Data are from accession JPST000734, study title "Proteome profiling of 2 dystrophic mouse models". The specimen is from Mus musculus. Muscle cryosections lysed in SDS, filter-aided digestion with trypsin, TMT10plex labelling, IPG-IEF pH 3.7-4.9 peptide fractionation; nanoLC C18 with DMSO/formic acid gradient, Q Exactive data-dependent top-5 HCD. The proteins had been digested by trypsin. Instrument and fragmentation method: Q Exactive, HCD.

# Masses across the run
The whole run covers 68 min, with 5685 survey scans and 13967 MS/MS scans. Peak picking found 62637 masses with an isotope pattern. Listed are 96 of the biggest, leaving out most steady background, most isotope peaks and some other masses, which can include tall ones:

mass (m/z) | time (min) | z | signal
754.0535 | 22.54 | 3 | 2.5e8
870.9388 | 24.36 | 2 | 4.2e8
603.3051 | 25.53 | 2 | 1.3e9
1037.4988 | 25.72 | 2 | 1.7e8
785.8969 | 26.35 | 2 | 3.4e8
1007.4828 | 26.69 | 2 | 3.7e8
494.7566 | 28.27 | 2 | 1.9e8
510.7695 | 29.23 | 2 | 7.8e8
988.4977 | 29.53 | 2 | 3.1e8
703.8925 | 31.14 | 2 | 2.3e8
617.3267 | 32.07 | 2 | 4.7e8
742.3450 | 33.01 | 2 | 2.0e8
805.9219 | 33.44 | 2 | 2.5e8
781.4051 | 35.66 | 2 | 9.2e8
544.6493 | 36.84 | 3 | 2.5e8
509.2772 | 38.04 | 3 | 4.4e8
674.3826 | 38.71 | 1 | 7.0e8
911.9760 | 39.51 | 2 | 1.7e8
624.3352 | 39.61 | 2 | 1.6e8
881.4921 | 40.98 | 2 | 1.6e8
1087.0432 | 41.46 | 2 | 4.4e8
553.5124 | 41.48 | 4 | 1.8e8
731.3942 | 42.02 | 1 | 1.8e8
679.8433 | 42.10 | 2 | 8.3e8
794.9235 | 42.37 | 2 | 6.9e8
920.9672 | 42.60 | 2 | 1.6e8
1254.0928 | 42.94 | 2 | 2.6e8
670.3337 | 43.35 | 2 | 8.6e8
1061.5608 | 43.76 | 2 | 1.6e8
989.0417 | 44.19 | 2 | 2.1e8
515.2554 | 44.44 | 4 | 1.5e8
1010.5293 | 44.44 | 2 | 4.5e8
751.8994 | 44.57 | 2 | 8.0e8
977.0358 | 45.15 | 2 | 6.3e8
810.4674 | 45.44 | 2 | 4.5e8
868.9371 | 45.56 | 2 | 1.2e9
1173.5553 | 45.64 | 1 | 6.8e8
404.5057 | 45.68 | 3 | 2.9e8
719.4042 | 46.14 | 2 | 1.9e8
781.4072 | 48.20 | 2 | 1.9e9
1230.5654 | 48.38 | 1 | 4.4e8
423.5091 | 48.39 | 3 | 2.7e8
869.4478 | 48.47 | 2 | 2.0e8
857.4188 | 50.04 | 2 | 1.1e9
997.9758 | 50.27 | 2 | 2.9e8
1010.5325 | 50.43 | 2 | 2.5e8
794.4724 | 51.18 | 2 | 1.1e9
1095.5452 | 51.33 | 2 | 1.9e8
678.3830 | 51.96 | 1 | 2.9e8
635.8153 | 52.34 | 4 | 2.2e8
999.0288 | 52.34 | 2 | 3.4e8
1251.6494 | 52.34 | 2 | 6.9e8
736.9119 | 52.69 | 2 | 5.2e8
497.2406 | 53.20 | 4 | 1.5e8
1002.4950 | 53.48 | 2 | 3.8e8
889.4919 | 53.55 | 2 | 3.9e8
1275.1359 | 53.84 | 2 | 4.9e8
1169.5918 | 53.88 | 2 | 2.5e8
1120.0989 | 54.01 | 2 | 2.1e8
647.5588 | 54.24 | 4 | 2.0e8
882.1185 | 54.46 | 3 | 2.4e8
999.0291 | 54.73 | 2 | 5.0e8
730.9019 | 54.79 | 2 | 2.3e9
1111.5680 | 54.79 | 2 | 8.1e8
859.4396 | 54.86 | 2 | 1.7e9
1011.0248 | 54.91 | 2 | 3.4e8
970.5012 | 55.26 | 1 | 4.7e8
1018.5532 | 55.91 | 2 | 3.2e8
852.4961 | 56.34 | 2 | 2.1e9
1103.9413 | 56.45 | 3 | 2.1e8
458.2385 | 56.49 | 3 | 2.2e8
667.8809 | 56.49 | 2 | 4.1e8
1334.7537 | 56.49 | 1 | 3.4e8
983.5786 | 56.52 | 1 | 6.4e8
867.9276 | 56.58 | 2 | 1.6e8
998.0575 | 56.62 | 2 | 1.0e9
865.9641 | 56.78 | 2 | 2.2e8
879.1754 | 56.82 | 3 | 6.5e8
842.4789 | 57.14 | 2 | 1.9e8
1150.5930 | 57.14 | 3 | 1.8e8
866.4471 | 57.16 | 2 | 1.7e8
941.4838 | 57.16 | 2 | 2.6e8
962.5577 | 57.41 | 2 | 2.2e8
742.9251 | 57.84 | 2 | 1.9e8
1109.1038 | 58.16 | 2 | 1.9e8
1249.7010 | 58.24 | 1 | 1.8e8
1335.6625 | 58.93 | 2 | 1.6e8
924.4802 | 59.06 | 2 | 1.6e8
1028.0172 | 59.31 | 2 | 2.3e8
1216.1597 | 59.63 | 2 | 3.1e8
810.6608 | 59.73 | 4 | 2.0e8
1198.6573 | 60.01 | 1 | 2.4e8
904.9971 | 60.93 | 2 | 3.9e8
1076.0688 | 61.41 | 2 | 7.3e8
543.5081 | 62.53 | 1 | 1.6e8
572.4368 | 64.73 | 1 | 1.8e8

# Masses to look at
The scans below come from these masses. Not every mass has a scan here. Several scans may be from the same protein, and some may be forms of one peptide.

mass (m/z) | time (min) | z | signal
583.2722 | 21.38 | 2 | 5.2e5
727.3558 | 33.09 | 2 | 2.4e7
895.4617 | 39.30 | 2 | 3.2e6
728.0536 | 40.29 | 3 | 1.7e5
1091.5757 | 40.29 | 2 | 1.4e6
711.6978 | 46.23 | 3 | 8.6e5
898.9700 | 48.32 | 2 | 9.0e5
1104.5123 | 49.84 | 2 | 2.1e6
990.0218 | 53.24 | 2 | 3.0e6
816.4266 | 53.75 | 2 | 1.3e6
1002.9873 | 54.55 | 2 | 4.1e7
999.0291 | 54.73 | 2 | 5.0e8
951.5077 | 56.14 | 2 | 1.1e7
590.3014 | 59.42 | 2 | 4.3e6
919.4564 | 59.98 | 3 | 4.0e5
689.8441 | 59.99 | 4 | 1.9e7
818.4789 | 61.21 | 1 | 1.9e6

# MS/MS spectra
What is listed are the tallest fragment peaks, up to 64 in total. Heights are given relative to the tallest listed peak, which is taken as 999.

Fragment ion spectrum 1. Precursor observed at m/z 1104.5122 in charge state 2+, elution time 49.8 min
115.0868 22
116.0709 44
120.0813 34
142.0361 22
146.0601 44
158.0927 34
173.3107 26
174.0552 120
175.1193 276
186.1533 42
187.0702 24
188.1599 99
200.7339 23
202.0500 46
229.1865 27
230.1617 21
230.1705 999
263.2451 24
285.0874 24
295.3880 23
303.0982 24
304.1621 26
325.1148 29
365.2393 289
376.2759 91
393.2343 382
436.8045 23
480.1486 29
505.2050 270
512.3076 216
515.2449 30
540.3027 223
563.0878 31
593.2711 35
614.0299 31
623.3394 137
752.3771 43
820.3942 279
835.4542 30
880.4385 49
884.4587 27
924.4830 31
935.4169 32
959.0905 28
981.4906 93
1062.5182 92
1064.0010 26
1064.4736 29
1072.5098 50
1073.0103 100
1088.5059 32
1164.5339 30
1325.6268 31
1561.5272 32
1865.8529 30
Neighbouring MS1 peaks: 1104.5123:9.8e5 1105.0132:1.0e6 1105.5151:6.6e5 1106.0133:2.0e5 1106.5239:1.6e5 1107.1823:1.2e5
Candidate sequences:
- [TMT6plex]-YFM[Oxidation]EQTVEDNLAW[Dioxidation]ER (confidence 0.90)
Source protein: Myomesin 2 (Myom2, Q14BI5)
Peaks accounted for:
F immonium: 120.0813
y1-NH3: 158.0927
y1: 175.1193
intact tag: 230.1705
y2: 304.1621
a1: 365.2393
b1: 393.2343
y3-NH3: 505.2050
a2: 512.3076
b2: 540.3027
y4: 593.2711
b3-CH4SO: 623.3394
y6: 820.3942
b5-CH4SO: 880.4385
y7: 935.4169
b6-CH4SO: 981.4906
y8: 1064.4736
p-CH4SO^2+: 1072.5098
p-CH4SO^2+ M+1: 1073.0103

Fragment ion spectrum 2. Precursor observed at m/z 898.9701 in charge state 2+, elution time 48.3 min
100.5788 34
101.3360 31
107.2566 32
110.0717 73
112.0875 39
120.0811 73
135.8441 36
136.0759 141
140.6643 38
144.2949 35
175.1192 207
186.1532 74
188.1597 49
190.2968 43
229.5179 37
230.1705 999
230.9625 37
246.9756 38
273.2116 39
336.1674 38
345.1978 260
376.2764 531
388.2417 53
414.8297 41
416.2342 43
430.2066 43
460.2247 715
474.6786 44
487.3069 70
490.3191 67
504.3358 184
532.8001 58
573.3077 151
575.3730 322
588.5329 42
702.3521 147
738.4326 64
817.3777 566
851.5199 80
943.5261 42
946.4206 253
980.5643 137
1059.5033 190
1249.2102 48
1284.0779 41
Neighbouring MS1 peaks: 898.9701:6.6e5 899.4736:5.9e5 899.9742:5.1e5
Candidate sequences:
- [TMT6plex]-DDLEDELYAQK[TMT6plex] (confidence 0.99)
Source protein: Tropomyosin alpha-1 chain (Tpm1, P58771) (or a close relative)
Peaks accounted for:
Y immonium: 136.0759
intact tag: 230.1705
b1: 345.1978
y1: 376.2764
b2: 460.2247
y2-NH3: 487.3069
y2: 504.3358
b3: 573.3077
y3: 575.3730
b4: 702.3521
y4: 738.4326
b5: 817.3777
y5: 851.5199
b6: 946.4206
y6: 980.5643
b7: 1059.5033

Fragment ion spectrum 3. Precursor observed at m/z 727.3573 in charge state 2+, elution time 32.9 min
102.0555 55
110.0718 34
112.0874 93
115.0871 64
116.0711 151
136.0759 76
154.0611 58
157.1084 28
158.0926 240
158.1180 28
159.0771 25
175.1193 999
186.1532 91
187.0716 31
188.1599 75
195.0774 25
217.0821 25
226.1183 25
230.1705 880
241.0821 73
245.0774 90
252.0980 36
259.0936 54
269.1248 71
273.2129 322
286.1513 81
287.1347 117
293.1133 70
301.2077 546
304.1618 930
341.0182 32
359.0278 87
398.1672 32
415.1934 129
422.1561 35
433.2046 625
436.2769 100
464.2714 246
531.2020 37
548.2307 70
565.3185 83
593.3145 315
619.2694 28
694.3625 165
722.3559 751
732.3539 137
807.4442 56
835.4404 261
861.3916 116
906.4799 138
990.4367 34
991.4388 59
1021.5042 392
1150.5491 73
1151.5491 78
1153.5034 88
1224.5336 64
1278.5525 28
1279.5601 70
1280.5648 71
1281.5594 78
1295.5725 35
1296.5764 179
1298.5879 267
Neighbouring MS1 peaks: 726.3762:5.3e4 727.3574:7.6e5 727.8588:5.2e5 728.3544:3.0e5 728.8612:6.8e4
Candidate sequences:
- [TMT6plex]-AYEEIADEER (confidence 0.99)
Source protein: Myomesin 2 (Myom2, Q14BI5)
Peaks accounted for:
E immonium: 102.0555
R-NH3 immonium: 112.0874
Y immonium: 136.0759
y1-H2O: 157.1084
y1-NH3: 158.0926
int AD-CO: 159.0771
y1: 175.1193
int AD: 187.0716
int DE-CO: 217.0821
intact tag: 230.1705
int EE-H2O: 241.0821
int DE: 245.0774
int EE: 259.0936
a1: 273.2129
y2-H2O: 286.1513
y2-NH3: 287.1347
int YE: 293.1133
b1: 301.2077
y2: 304.1618
y3-H2O: 415.1934
int YEE: 422.1561
y3: 433.2046
a2: 436.2769
b2: 464.2714
y4-NH3: 531.2020
y4: 548.2307
a3: 565.3185
b3: 593.3145
y5: 619.2694
a4: 694.3625
b4: 722.3559
y6: 732.3539
a5: 807.4442
b5: 835.4404
y7: 861.3916
b6: 906.4799
y8: 990.4367
b7: 1021.5042
b8: 1150.5491
b8 M+1: 1151.5491
y9: 1153.5034

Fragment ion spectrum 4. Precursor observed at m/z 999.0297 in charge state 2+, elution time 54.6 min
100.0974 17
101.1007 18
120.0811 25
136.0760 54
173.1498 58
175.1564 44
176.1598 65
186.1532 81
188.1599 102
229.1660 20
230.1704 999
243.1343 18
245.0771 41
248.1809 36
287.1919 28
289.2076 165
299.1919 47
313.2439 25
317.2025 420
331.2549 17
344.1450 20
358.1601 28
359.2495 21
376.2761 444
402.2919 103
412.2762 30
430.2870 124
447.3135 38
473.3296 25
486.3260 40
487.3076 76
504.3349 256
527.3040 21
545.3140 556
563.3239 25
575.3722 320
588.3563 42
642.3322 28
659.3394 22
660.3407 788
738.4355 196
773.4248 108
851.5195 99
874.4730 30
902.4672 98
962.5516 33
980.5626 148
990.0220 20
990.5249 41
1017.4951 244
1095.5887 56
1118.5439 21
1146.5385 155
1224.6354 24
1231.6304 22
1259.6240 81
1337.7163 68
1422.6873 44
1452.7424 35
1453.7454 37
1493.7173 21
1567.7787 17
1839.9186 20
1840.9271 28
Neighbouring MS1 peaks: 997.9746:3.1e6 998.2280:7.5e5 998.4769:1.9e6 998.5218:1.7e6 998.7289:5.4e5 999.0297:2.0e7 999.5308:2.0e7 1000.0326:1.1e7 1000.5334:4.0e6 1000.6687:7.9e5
Compared with scan 2, the neutral mass is about 200.12 Da heavier. Shared peaks include scan 2's y1, y2, y3, y4, y5 and y6. Shifted by that mass: scan 2's b1 to 545.3140 (b3 here), b2 to 660.3407 (b4 here), b3 to 773.4248 (b5 here), b4 to 902.4672 (b6 here), b5 to 1017.4951 (b7 here).
Candidate sequences:
- [TMT6plex]-SIDDLEDELYAQK[TMT6plex] (confidence 0.99)
Source protein: Tropomyosin alpha-1 chain (Tpm1, P58771)
Peaks accounted for:
Y immonium: 136.0760
intact tag: 230.1704
int LE: 243.1343
int ED: 245.0771
a1: 289.2076
b1: 317.2025
int IDD: 344.1450
int DLE: 358.1601
y1-NH3: 359.2495
y1: 376.2761
a2: 402.2919
b2-H2O: 412.2762
b2: 430.2870
y2-H2O: 486.3260
y2-NH3: 487.3076
y2: 504.3349
b3-H2O: 527.3040
b3: 545.3140
y3: 575.3722
b4-H2O: 642.3322
b4: 660.3407
y4: 738.4355
b5: 773.4248
y5: 851.5195
a6: 874.4730
b6: 902.4672
y6-H2O: 962.5516
y6: 980.5626
p-H2O^2+: 990.0220
p-H2O^2+ M+1: 990.5249
b7: 1017.4951
y7: 1095.5887
a8: 1118.5439
b8: 1146.5385
y8: 1224.6354
a9: 1231.6304
b9: 1259.6240
y9: 1337.7163
b10: 1422.6873
y10: 1452.7424
y10 M+1: 1453.7454
b11: 1493.7173
y11: 1567.7787

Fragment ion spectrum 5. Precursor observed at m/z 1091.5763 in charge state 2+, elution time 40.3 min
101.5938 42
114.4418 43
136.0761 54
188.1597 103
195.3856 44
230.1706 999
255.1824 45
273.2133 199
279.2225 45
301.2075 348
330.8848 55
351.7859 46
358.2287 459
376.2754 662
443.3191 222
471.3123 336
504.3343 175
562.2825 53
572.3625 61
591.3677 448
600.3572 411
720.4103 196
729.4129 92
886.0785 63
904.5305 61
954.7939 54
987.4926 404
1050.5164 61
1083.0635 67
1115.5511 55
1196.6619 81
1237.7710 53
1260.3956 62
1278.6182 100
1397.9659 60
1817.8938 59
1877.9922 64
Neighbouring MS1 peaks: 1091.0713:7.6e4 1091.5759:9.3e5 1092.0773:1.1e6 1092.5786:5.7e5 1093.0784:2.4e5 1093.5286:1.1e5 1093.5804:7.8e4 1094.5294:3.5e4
Candidate sequences:
- [TMT6plex]-AGLEQGSDAGYLAESQK[TMT6plex] (confidence 0.99)
Source protein: Trifunctional enzyme subunit alpha, mitochondrial (Hadha, Q8BMS1)
Peaks accounted for:
Y immonium: 136.0761
intact tag: 230.1706
a1: 273.2133
b1: 301.2075
b2: 358.2287
y1: 376.2754
a3: 443.3191
b3: 471.3123
y2: 504.3343
a4: 572.3625
y3: 591.3677
b4: 600.3572
y4: 720.4103
y6: 904.5305
b8: 987.4926
p-NH3^2+: 1083.0635
b10: 1115.5511
b11: 1278.6182

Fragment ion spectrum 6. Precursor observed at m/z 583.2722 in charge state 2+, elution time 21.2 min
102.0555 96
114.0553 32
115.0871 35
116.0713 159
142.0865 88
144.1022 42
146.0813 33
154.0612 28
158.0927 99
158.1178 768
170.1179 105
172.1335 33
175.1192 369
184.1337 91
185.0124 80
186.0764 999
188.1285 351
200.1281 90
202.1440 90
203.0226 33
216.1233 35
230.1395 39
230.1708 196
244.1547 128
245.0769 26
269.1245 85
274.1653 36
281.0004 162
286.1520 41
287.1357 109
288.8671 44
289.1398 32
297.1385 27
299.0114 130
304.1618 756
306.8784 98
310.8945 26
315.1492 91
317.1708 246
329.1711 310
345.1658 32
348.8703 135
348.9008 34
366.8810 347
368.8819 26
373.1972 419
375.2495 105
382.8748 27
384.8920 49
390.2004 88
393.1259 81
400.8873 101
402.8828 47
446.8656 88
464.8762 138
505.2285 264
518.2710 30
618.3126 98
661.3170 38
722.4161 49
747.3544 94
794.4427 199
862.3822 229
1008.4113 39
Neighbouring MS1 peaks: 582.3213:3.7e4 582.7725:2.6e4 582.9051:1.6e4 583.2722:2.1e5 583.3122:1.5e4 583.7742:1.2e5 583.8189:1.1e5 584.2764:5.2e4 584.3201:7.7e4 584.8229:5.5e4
Candidate sequences:
- [TMT6plex]-C[Carbamidomethyl]DLEDER (confidence 0.99)
Source protein: Ras-related protein Rap-1A (Rap1a, P62835) (or a close relative)
Peaks accounted for:
E immonium: 102.0555
y1-NH3: 158.0927
y1: 175.1192
intact tag: 230.1708
y2-H2O: 286.1520
y2-NH3: 287.1357
y2: 304.1618
b1: 390.2004
b2: 505.2285
b3: 618.3126
y5: 661.3170
b4: 747.3544
b5: 862.3822

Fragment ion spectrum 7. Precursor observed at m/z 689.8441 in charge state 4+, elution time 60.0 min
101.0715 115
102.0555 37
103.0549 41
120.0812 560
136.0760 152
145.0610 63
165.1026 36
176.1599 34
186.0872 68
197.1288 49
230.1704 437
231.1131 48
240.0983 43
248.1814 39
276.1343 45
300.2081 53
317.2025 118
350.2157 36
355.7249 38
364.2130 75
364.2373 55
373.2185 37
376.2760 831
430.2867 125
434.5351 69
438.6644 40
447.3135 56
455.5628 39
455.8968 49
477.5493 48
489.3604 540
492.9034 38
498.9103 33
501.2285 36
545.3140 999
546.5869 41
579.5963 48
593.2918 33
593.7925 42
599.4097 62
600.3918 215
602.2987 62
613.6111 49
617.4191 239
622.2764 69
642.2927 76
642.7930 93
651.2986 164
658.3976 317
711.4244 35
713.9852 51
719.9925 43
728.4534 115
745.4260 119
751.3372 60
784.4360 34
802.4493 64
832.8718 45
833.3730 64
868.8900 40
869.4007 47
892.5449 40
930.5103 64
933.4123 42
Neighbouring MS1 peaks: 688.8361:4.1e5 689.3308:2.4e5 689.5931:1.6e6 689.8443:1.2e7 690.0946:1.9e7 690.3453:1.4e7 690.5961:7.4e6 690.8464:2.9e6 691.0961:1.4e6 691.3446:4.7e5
Candidate sequences:
- [TMT6plex]-SLDLSGQAFDEAYAEFQQLK[TMT6plex] + a calcium ion in place of two protons (+37.947 Da) (site open) (confidence 0.90)
Source protein: Myomesin 2 (Myom2, Q14BI5)
Peaks accounted for:
Q immonium: 101.0715
E immonium: 102.0555
F immonium: 120.0812
Y immonium: 136.0760
int SG: 145.0610
int GQ: 186.0872
intact tag: 230.1704
int FQ: 276.1343
b1: 317.2025
y1: 376.2760
b2: 430.2867
y2: 489.3604
b3: 545.3140
y3-H2O: 599.4097
y3-NH3: 600.3918
y3: 617.4191
b4: 658.3976
y4-NH3: 728.4534
b5: 745.4260
b6-H2O: 784.4360
b6: 802.4493
y12-H2O^2+: 869.4007
y5: 892.5449
b7: 930.5103

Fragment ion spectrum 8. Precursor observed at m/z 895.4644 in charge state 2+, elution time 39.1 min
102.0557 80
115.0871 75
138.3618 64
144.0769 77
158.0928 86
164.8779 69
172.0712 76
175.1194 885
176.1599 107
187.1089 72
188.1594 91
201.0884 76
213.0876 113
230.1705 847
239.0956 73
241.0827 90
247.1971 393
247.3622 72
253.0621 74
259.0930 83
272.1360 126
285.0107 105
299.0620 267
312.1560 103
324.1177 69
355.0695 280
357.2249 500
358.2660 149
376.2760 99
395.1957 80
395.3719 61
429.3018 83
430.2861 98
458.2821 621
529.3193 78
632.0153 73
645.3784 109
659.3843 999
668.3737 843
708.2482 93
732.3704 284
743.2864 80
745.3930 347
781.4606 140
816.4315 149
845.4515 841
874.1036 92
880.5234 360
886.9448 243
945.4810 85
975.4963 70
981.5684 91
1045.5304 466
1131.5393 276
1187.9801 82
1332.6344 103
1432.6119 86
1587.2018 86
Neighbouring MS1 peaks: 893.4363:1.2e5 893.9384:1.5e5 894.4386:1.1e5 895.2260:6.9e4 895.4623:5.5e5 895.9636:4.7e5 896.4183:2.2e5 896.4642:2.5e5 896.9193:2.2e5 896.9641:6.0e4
Candidate sequences:
- [TMT6plex]-K[Succinyl]ATDAEADVASLNR (confidence 0.90)
Source protein: Tropomyosin alpha-1 chain (Tpm1, P58771) (or a close relative)
Peaks accounted for:
E immonium: 102.0557
y1-NH3: 158.0928
y1: 175.1194
int AE: 201.0884
intact tag: 230.1705
y2-NH3: 272.1360
a1: 430.2861
b1: 458.2821
b2: 529.3193
y6: 659.3843
b4: 745.3930
b5: 816.4315
y8: 845.4515
p-NH3^2+: 886.9448
b6: 945.4810
y10: 1045.5304
b8: 1131.5393
y13: 1332.6344

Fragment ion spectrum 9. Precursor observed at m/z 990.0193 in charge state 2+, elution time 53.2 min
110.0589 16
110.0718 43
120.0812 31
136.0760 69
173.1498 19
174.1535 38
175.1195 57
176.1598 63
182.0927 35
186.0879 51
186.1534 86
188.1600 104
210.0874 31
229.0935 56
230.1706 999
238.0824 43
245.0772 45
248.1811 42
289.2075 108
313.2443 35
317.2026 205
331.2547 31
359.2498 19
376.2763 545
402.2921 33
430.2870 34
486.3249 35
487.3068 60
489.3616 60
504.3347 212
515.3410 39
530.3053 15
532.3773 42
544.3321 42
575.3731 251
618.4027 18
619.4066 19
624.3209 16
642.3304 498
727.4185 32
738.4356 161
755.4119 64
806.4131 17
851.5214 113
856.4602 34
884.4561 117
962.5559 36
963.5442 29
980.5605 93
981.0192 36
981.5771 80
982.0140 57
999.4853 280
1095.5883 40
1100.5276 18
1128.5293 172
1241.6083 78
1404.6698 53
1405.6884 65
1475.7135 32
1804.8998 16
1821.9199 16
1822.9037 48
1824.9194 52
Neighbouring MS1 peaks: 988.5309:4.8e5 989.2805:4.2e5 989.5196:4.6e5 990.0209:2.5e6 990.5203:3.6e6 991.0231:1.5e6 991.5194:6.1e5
Candidate sequences:
- [TMT6plex]-SID[Dehydrated]DLEDELYAQK[TMT6plex] (confidence 0.45)
- [TMT6plex]-SIDD[Dehydrated]LEDELYAQK[TMT6plex] (confidence 0.45)
Source protein: Tropomyosin alpha-1 chain (Tpm1, P58771)
Peaks accounted for, assuming the first:
Y immonium: 136.0760
intact tag: 230.1706
int ED: 245.0772
a1: 289.2075
b1: 317.2026
y1-NH3: 359.2498
y1: 376.2763
a2: 402.2921
b2: 430.2870
y2-H2O: 486.3249
y2-NH3: 487.3068
y2: 504.3347
y3: 575.3731
b4-H2O: 624.3209
b4: 642.3304
a5: 727.4185
y4: 738.4356
b5: 755.4119
y5: 851.5214
a6: 856.4602
b6: 884.4561
y6-H2O: 962.5559
y6-NH3: 963.5442
y6: 980.5605
p-H2O^2+: 981.0192
b7: 999.4853
y7: 1095.5883
a8: 1100.5276
b8: 1128.5293
b9: 1241.6083
b10: 1404.6698
b11: 1475.7135

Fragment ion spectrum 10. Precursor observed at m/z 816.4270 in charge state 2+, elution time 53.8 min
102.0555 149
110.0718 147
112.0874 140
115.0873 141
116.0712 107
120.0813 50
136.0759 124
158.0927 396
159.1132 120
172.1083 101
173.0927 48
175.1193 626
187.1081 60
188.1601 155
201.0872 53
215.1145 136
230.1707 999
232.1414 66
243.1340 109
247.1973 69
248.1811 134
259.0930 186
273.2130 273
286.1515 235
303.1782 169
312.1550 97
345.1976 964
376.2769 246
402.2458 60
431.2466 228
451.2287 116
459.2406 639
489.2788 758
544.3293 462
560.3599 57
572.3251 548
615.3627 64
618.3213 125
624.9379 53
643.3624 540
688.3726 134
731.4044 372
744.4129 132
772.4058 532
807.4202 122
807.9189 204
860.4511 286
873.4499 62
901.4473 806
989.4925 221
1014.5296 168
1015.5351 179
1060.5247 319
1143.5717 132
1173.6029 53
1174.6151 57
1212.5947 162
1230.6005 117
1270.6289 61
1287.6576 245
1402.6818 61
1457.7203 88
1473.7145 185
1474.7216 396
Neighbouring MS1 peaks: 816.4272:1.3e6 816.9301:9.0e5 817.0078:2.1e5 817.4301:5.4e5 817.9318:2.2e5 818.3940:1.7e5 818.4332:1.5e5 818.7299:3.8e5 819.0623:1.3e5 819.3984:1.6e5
Candidate sequences:
- [TMT6plex]-DNLAEELESVAGR (confidence 0.99)
Source protein: Nestin (Nes, Q6P5H2)
Peaks accounted for:
E immonium: 102.0555
R-NH3 immonium: 112.0874
y1-NH3: 158.0927
int SV-CO: 159.1132
int AE-CO: 173.0927
y1: 175.1193
int SV: 187.1081
int AE: 201.0872
y2-NH3: 215.1145
intact tag: 230.1707
y2: 232.1414
int EL: 243.1340
int EE: 259.0930
y3-NH3: 286.1515
y3: 303.1782
b1: 345.1976
y4: 402.2458
a2: 431.2466
b2: 459.2406
y5: 489.2788
a3: 544.3293
b3: 572.3251
a4: 615.3627
y6: 618.3213
b4: 643.3624
y7: 731.4044
a5: 744.4129
b5: 772.4058
p-H2O^2+: 807.4202
p-NH3^2+: 807.9189
y8: 860.4511
a6: 873.4499
b6: 901.4473
y9: 989.4925
b7: 1014.5296
b7 M+1: 1015.5351
y10: 1060.5247
b8: 1143.5717
y11: 1173.6029
y11 M+1: 1174.6151
b9-H2O: 1212.5947
b9: 1230.6005
y12-NH3: 1270.6289
y12: 1287.6576
b12: 1457.7203

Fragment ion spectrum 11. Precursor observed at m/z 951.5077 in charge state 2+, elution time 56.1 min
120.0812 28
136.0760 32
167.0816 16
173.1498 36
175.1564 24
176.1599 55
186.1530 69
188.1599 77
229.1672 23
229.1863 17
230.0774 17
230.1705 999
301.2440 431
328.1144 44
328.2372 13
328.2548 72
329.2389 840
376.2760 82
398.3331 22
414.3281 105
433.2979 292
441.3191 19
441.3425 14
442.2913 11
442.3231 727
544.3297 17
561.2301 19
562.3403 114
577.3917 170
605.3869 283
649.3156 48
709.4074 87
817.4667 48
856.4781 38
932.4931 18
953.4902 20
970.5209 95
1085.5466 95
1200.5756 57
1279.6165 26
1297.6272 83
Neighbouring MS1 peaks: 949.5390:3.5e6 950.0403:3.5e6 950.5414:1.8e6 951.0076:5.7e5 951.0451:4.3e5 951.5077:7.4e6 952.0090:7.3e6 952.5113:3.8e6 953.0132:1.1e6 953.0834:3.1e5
Candidate sequences:
- [TMT6plex]-VLYPN[Deamidated]DNFFEGK[TMT6plex] (confidence 0.99)
Source protein: Glycogen phosphorylase, muscle form (Pygm, Q9WUB3) (or a close relative)
Peaks accounted for:
F immonium: 120.0812
Y immonium: 136.0760
int DN: 230.0774
intact tag: 230.1705
a1: 301.2440
int PN[Deamidated]D: 328.1144
b1: 329.2389
y1: 376.2760
a2: 414.3281
y2: 433.2979
b2: 442.3231
y3-H2O: 544.3297
y3: 562.3403
a3: 577.3917
b3: 605.3869
y9^2+: 649.3156
y4: 709.4074
b5: 817.4667
y5: 856.4781
b6: 932.4931
y6-NH3: 953.4902
y6: 970.5209
y7: 1085.5466
y8: 1200.5756
y9-H2O: 1279.6165
y9: 1297.6272

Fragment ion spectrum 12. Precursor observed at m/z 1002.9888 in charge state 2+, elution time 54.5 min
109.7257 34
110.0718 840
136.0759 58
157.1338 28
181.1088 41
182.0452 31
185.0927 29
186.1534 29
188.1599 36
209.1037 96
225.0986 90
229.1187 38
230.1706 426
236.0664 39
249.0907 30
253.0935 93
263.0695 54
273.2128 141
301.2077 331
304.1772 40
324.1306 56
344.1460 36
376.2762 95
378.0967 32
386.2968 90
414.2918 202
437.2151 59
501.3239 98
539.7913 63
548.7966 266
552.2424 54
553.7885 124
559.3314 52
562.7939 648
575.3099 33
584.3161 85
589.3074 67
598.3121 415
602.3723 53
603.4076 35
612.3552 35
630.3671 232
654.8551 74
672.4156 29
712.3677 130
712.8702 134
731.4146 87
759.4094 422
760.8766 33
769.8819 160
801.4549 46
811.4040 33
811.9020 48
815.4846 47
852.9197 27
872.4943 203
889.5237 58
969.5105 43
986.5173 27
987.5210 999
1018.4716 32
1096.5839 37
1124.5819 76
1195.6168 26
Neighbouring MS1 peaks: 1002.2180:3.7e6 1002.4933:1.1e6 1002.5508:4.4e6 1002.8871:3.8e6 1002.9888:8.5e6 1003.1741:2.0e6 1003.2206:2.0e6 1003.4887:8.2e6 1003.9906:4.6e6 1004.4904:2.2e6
Candidate sequences:
- [TMT6plex]-AISEELDHALN[Deamidated]DM[Oxidation]TSI (confidence 0.99)
Source protein: Tropomyosin alpha-1 chain (Tpm1, P58771)
Peaks accounted for:
H immonium: 110.0718
int HA-CO: 181.1088
int HA: 209.1037
int DH-CO: 225.0986
int LD: 229.1187
intact tag: 230.1706
int M[Oxidation]T: 249.0907
int DH: 253.0935
int DM[Oxidation]: 263.0695
a1: 273.2128
b1: 301.2077
int DHA: 324.1306
int LN[Deamidated]D: 344.1460
int N[Deamidated]DM[Oxidation]: 378.0967
a2: 386.2968
b2: 414.2918
int LDHA: 437.2151
b3: 501.3239
b8-H2O^2+: 553.7885
b8^2+: 562.7939
b9-H2O^2+: 589.3074
b9^2+: 598.3121
a4: 602.3723
b4-H2O: 612.3552
b4: 630.3671
b10^2+: 654.8551
b11^2+: 712.3677
b11^2+ M+1: 712.8702
a5: 731.4146
b5: 759.4094
b12-H2O^2+: 760.8766
b12^2+: 769.8819
b6: 872.4943
b7-H2O: 969.5105
b7: 987.5210
a8: 1096.5839
b8: 1124.5819
b9: 1195.6168

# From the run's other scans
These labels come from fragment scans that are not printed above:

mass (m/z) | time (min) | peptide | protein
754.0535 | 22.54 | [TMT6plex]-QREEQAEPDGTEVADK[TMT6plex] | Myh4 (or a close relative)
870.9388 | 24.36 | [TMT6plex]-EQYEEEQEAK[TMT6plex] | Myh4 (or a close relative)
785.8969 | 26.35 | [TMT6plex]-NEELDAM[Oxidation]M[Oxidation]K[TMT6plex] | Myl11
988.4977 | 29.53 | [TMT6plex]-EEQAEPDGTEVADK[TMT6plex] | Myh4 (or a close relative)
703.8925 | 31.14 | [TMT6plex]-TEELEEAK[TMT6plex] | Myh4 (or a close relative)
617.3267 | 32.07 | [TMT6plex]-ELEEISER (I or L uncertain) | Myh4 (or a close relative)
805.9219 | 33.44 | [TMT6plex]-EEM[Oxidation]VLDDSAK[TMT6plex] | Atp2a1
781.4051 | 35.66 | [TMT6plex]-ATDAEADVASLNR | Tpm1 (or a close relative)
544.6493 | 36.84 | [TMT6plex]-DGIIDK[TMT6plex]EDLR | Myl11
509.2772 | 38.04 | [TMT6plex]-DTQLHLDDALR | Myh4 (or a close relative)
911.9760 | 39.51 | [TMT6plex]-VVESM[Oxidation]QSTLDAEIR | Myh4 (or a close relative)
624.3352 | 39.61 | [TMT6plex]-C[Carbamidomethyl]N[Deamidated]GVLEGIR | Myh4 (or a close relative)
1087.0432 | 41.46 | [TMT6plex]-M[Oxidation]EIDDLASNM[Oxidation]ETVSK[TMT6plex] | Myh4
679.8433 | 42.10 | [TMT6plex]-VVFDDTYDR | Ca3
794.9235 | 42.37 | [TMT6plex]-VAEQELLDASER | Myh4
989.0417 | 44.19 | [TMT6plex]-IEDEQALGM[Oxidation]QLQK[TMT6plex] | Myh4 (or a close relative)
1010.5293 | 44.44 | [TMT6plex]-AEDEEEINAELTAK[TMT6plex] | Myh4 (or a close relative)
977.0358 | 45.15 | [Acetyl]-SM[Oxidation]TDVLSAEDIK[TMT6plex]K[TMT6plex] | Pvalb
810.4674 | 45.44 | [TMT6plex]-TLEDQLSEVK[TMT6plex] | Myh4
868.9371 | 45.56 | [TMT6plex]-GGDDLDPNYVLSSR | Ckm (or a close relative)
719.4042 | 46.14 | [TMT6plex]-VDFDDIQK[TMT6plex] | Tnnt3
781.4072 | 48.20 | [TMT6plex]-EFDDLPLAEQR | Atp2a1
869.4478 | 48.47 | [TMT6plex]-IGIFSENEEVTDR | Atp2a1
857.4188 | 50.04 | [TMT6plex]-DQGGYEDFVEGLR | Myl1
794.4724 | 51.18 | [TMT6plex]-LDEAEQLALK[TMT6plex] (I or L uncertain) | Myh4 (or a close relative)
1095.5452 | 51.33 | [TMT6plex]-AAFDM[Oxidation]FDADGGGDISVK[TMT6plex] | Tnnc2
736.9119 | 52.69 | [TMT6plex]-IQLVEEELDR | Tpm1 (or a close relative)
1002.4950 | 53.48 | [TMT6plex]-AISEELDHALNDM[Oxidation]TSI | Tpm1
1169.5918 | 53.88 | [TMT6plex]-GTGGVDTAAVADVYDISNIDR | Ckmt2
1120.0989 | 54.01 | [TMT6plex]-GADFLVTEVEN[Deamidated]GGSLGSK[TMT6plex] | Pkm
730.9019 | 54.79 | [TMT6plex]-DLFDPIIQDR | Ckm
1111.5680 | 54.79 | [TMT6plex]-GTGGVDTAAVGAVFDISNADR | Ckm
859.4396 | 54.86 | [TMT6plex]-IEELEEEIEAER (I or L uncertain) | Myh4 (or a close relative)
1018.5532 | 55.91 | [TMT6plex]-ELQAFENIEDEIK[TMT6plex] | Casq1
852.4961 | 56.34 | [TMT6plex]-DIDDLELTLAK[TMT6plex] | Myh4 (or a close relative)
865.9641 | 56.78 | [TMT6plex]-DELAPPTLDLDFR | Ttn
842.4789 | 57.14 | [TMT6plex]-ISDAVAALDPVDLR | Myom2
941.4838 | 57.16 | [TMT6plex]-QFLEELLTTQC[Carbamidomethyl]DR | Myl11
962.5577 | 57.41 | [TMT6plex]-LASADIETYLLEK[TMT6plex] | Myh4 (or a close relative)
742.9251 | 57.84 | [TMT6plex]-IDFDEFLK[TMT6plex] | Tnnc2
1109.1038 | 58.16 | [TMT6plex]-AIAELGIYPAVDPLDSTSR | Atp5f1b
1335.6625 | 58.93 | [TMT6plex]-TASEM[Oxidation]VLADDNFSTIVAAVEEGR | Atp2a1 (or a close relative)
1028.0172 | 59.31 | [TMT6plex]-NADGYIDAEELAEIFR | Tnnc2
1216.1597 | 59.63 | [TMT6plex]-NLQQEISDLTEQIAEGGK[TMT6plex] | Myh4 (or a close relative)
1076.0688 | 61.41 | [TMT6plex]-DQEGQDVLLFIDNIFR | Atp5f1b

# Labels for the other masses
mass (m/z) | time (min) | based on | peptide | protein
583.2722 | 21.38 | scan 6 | [TMT6plex]-C[Carbamidomethyl]DLEDER | Rap1a (or a close relative)
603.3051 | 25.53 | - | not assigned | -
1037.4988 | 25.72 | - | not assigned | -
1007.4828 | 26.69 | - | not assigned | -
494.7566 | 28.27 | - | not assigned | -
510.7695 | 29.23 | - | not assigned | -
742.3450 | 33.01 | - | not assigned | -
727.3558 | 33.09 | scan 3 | [TMT6plex]-AYEEIADEER | Myom2
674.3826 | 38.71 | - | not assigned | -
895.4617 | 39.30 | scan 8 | [TMT6plex]-K[Succinyl]ATDAEADVASLNR | Tpm1 (or a close relative)
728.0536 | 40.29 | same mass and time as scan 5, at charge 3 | [TMT6plex]-AGLEQGSDAGYLAESQK[TMT6plex] | Hadha
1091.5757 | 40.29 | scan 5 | [TMT6plex]-AGLEQGSDAGYLAESQK[TMT6plex] | Hadha
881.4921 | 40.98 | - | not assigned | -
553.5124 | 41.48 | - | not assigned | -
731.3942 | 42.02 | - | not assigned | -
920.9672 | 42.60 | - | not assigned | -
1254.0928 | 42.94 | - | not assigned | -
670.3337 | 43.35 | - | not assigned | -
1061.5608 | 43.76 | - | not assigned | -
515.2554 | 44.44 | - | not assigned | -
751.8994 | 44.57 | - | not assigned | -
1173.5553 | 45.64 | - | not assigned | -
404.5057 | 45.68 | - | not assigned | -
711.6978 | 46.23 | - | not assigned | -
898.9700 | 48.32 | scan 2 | [TMT6plex]-DDLEDELYAQK[TMT6plex] | Tpm1 (or a close relative)
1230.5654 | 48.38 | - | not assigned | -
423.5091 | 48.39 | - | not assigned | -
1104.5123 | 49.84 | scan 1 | [TMT6plex]-YFM[Oxidation]EQTVEDNLAW[Dioxidation]ER | Myom2
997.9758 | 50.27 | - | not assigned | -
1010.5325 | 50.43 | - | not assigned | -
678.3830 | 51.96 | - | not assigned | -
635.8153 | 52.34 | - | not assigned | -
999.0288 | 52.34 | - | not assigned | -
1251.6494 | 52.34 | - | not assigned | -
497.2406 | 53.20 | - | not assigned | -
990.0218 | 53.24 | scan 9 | [TMT6plex]-SID[Dehydrated]DLEDELYAQK[TMT6plex] (site uncertain) | Tpm1
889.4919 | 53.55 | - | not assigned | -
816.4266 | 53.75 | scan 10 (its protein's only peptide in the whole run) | [TMT6plex]-DNLAEELESVAGR | Nes (rests on one peptide)
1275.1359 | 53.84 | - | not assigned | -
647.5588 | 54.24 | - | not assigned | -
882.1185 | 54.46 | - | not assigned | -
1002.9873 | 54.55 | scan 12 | [TMT6plex]-AISEELDHALN[Deamidated]DM[Oxidation]TSI | Tpm1
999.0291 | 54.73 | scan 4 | [TMT6plex]-SIDDLEDELYAQK[TMT6plex] | Tpm1
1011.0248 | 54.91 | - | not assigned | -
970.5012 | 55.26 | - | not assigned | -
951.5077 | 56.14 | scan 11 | [TMT6plex]-VLYPN[Deamidated]DNFFEGK[TMT6plex] | Pygm (or a close relative)
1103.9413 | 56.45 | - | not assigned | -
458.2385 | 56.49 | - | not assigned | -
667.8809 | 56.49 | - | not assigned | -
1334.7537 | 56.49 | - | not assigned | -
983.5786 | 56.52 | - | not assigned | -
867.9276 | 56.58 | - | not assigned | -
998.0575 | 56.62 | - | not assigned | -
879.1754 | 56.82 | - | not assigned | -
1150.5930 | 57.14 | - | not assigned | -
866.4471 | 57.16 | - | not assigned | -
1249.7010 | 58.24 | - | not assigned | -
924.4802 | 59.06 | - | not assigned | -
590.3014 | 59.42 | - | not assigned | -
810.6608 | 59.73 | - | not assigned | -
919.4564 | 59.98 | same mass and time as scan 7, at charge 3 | [TMT6plex]-SLDLSGQAFDEAYAEFQQLK[TMT6plex] and a calcium ion in place of two protons (+37.947 Da), position not fixed by the fragments | Myom2
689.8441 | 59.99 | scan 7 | [TMT6plex]-SLDLSGQAFDEAYAEFQQLK[TMT6plex] with a calcium ion in place of two protons (+37.947 Da); the site is not settled | Myom2
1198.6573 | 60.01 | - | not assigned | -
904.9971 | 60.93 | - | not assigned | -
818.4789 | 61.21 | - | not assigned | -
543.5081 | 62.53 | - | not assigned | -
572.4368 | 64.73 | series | probably a PEG-type polymer or detergent, one of a series with steps of C2H4O | -

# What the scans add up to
- Scans 1, 3 and 7: 3 peptides of Myomesin 2 (Myom2, Q14BI5). These scans cover residues 129-143, 946-955 and 1315-1334 of its 1463 residues.
- Scans 2, 4, 8, 9 and 12: 4 peptides of Tropomyosin alpha-1 chain (Tpm1, P58771). These scans cover residues 77-90, 252-264 and 269-284 of its 284 residues. 2 of the peptides could also come from a close relative.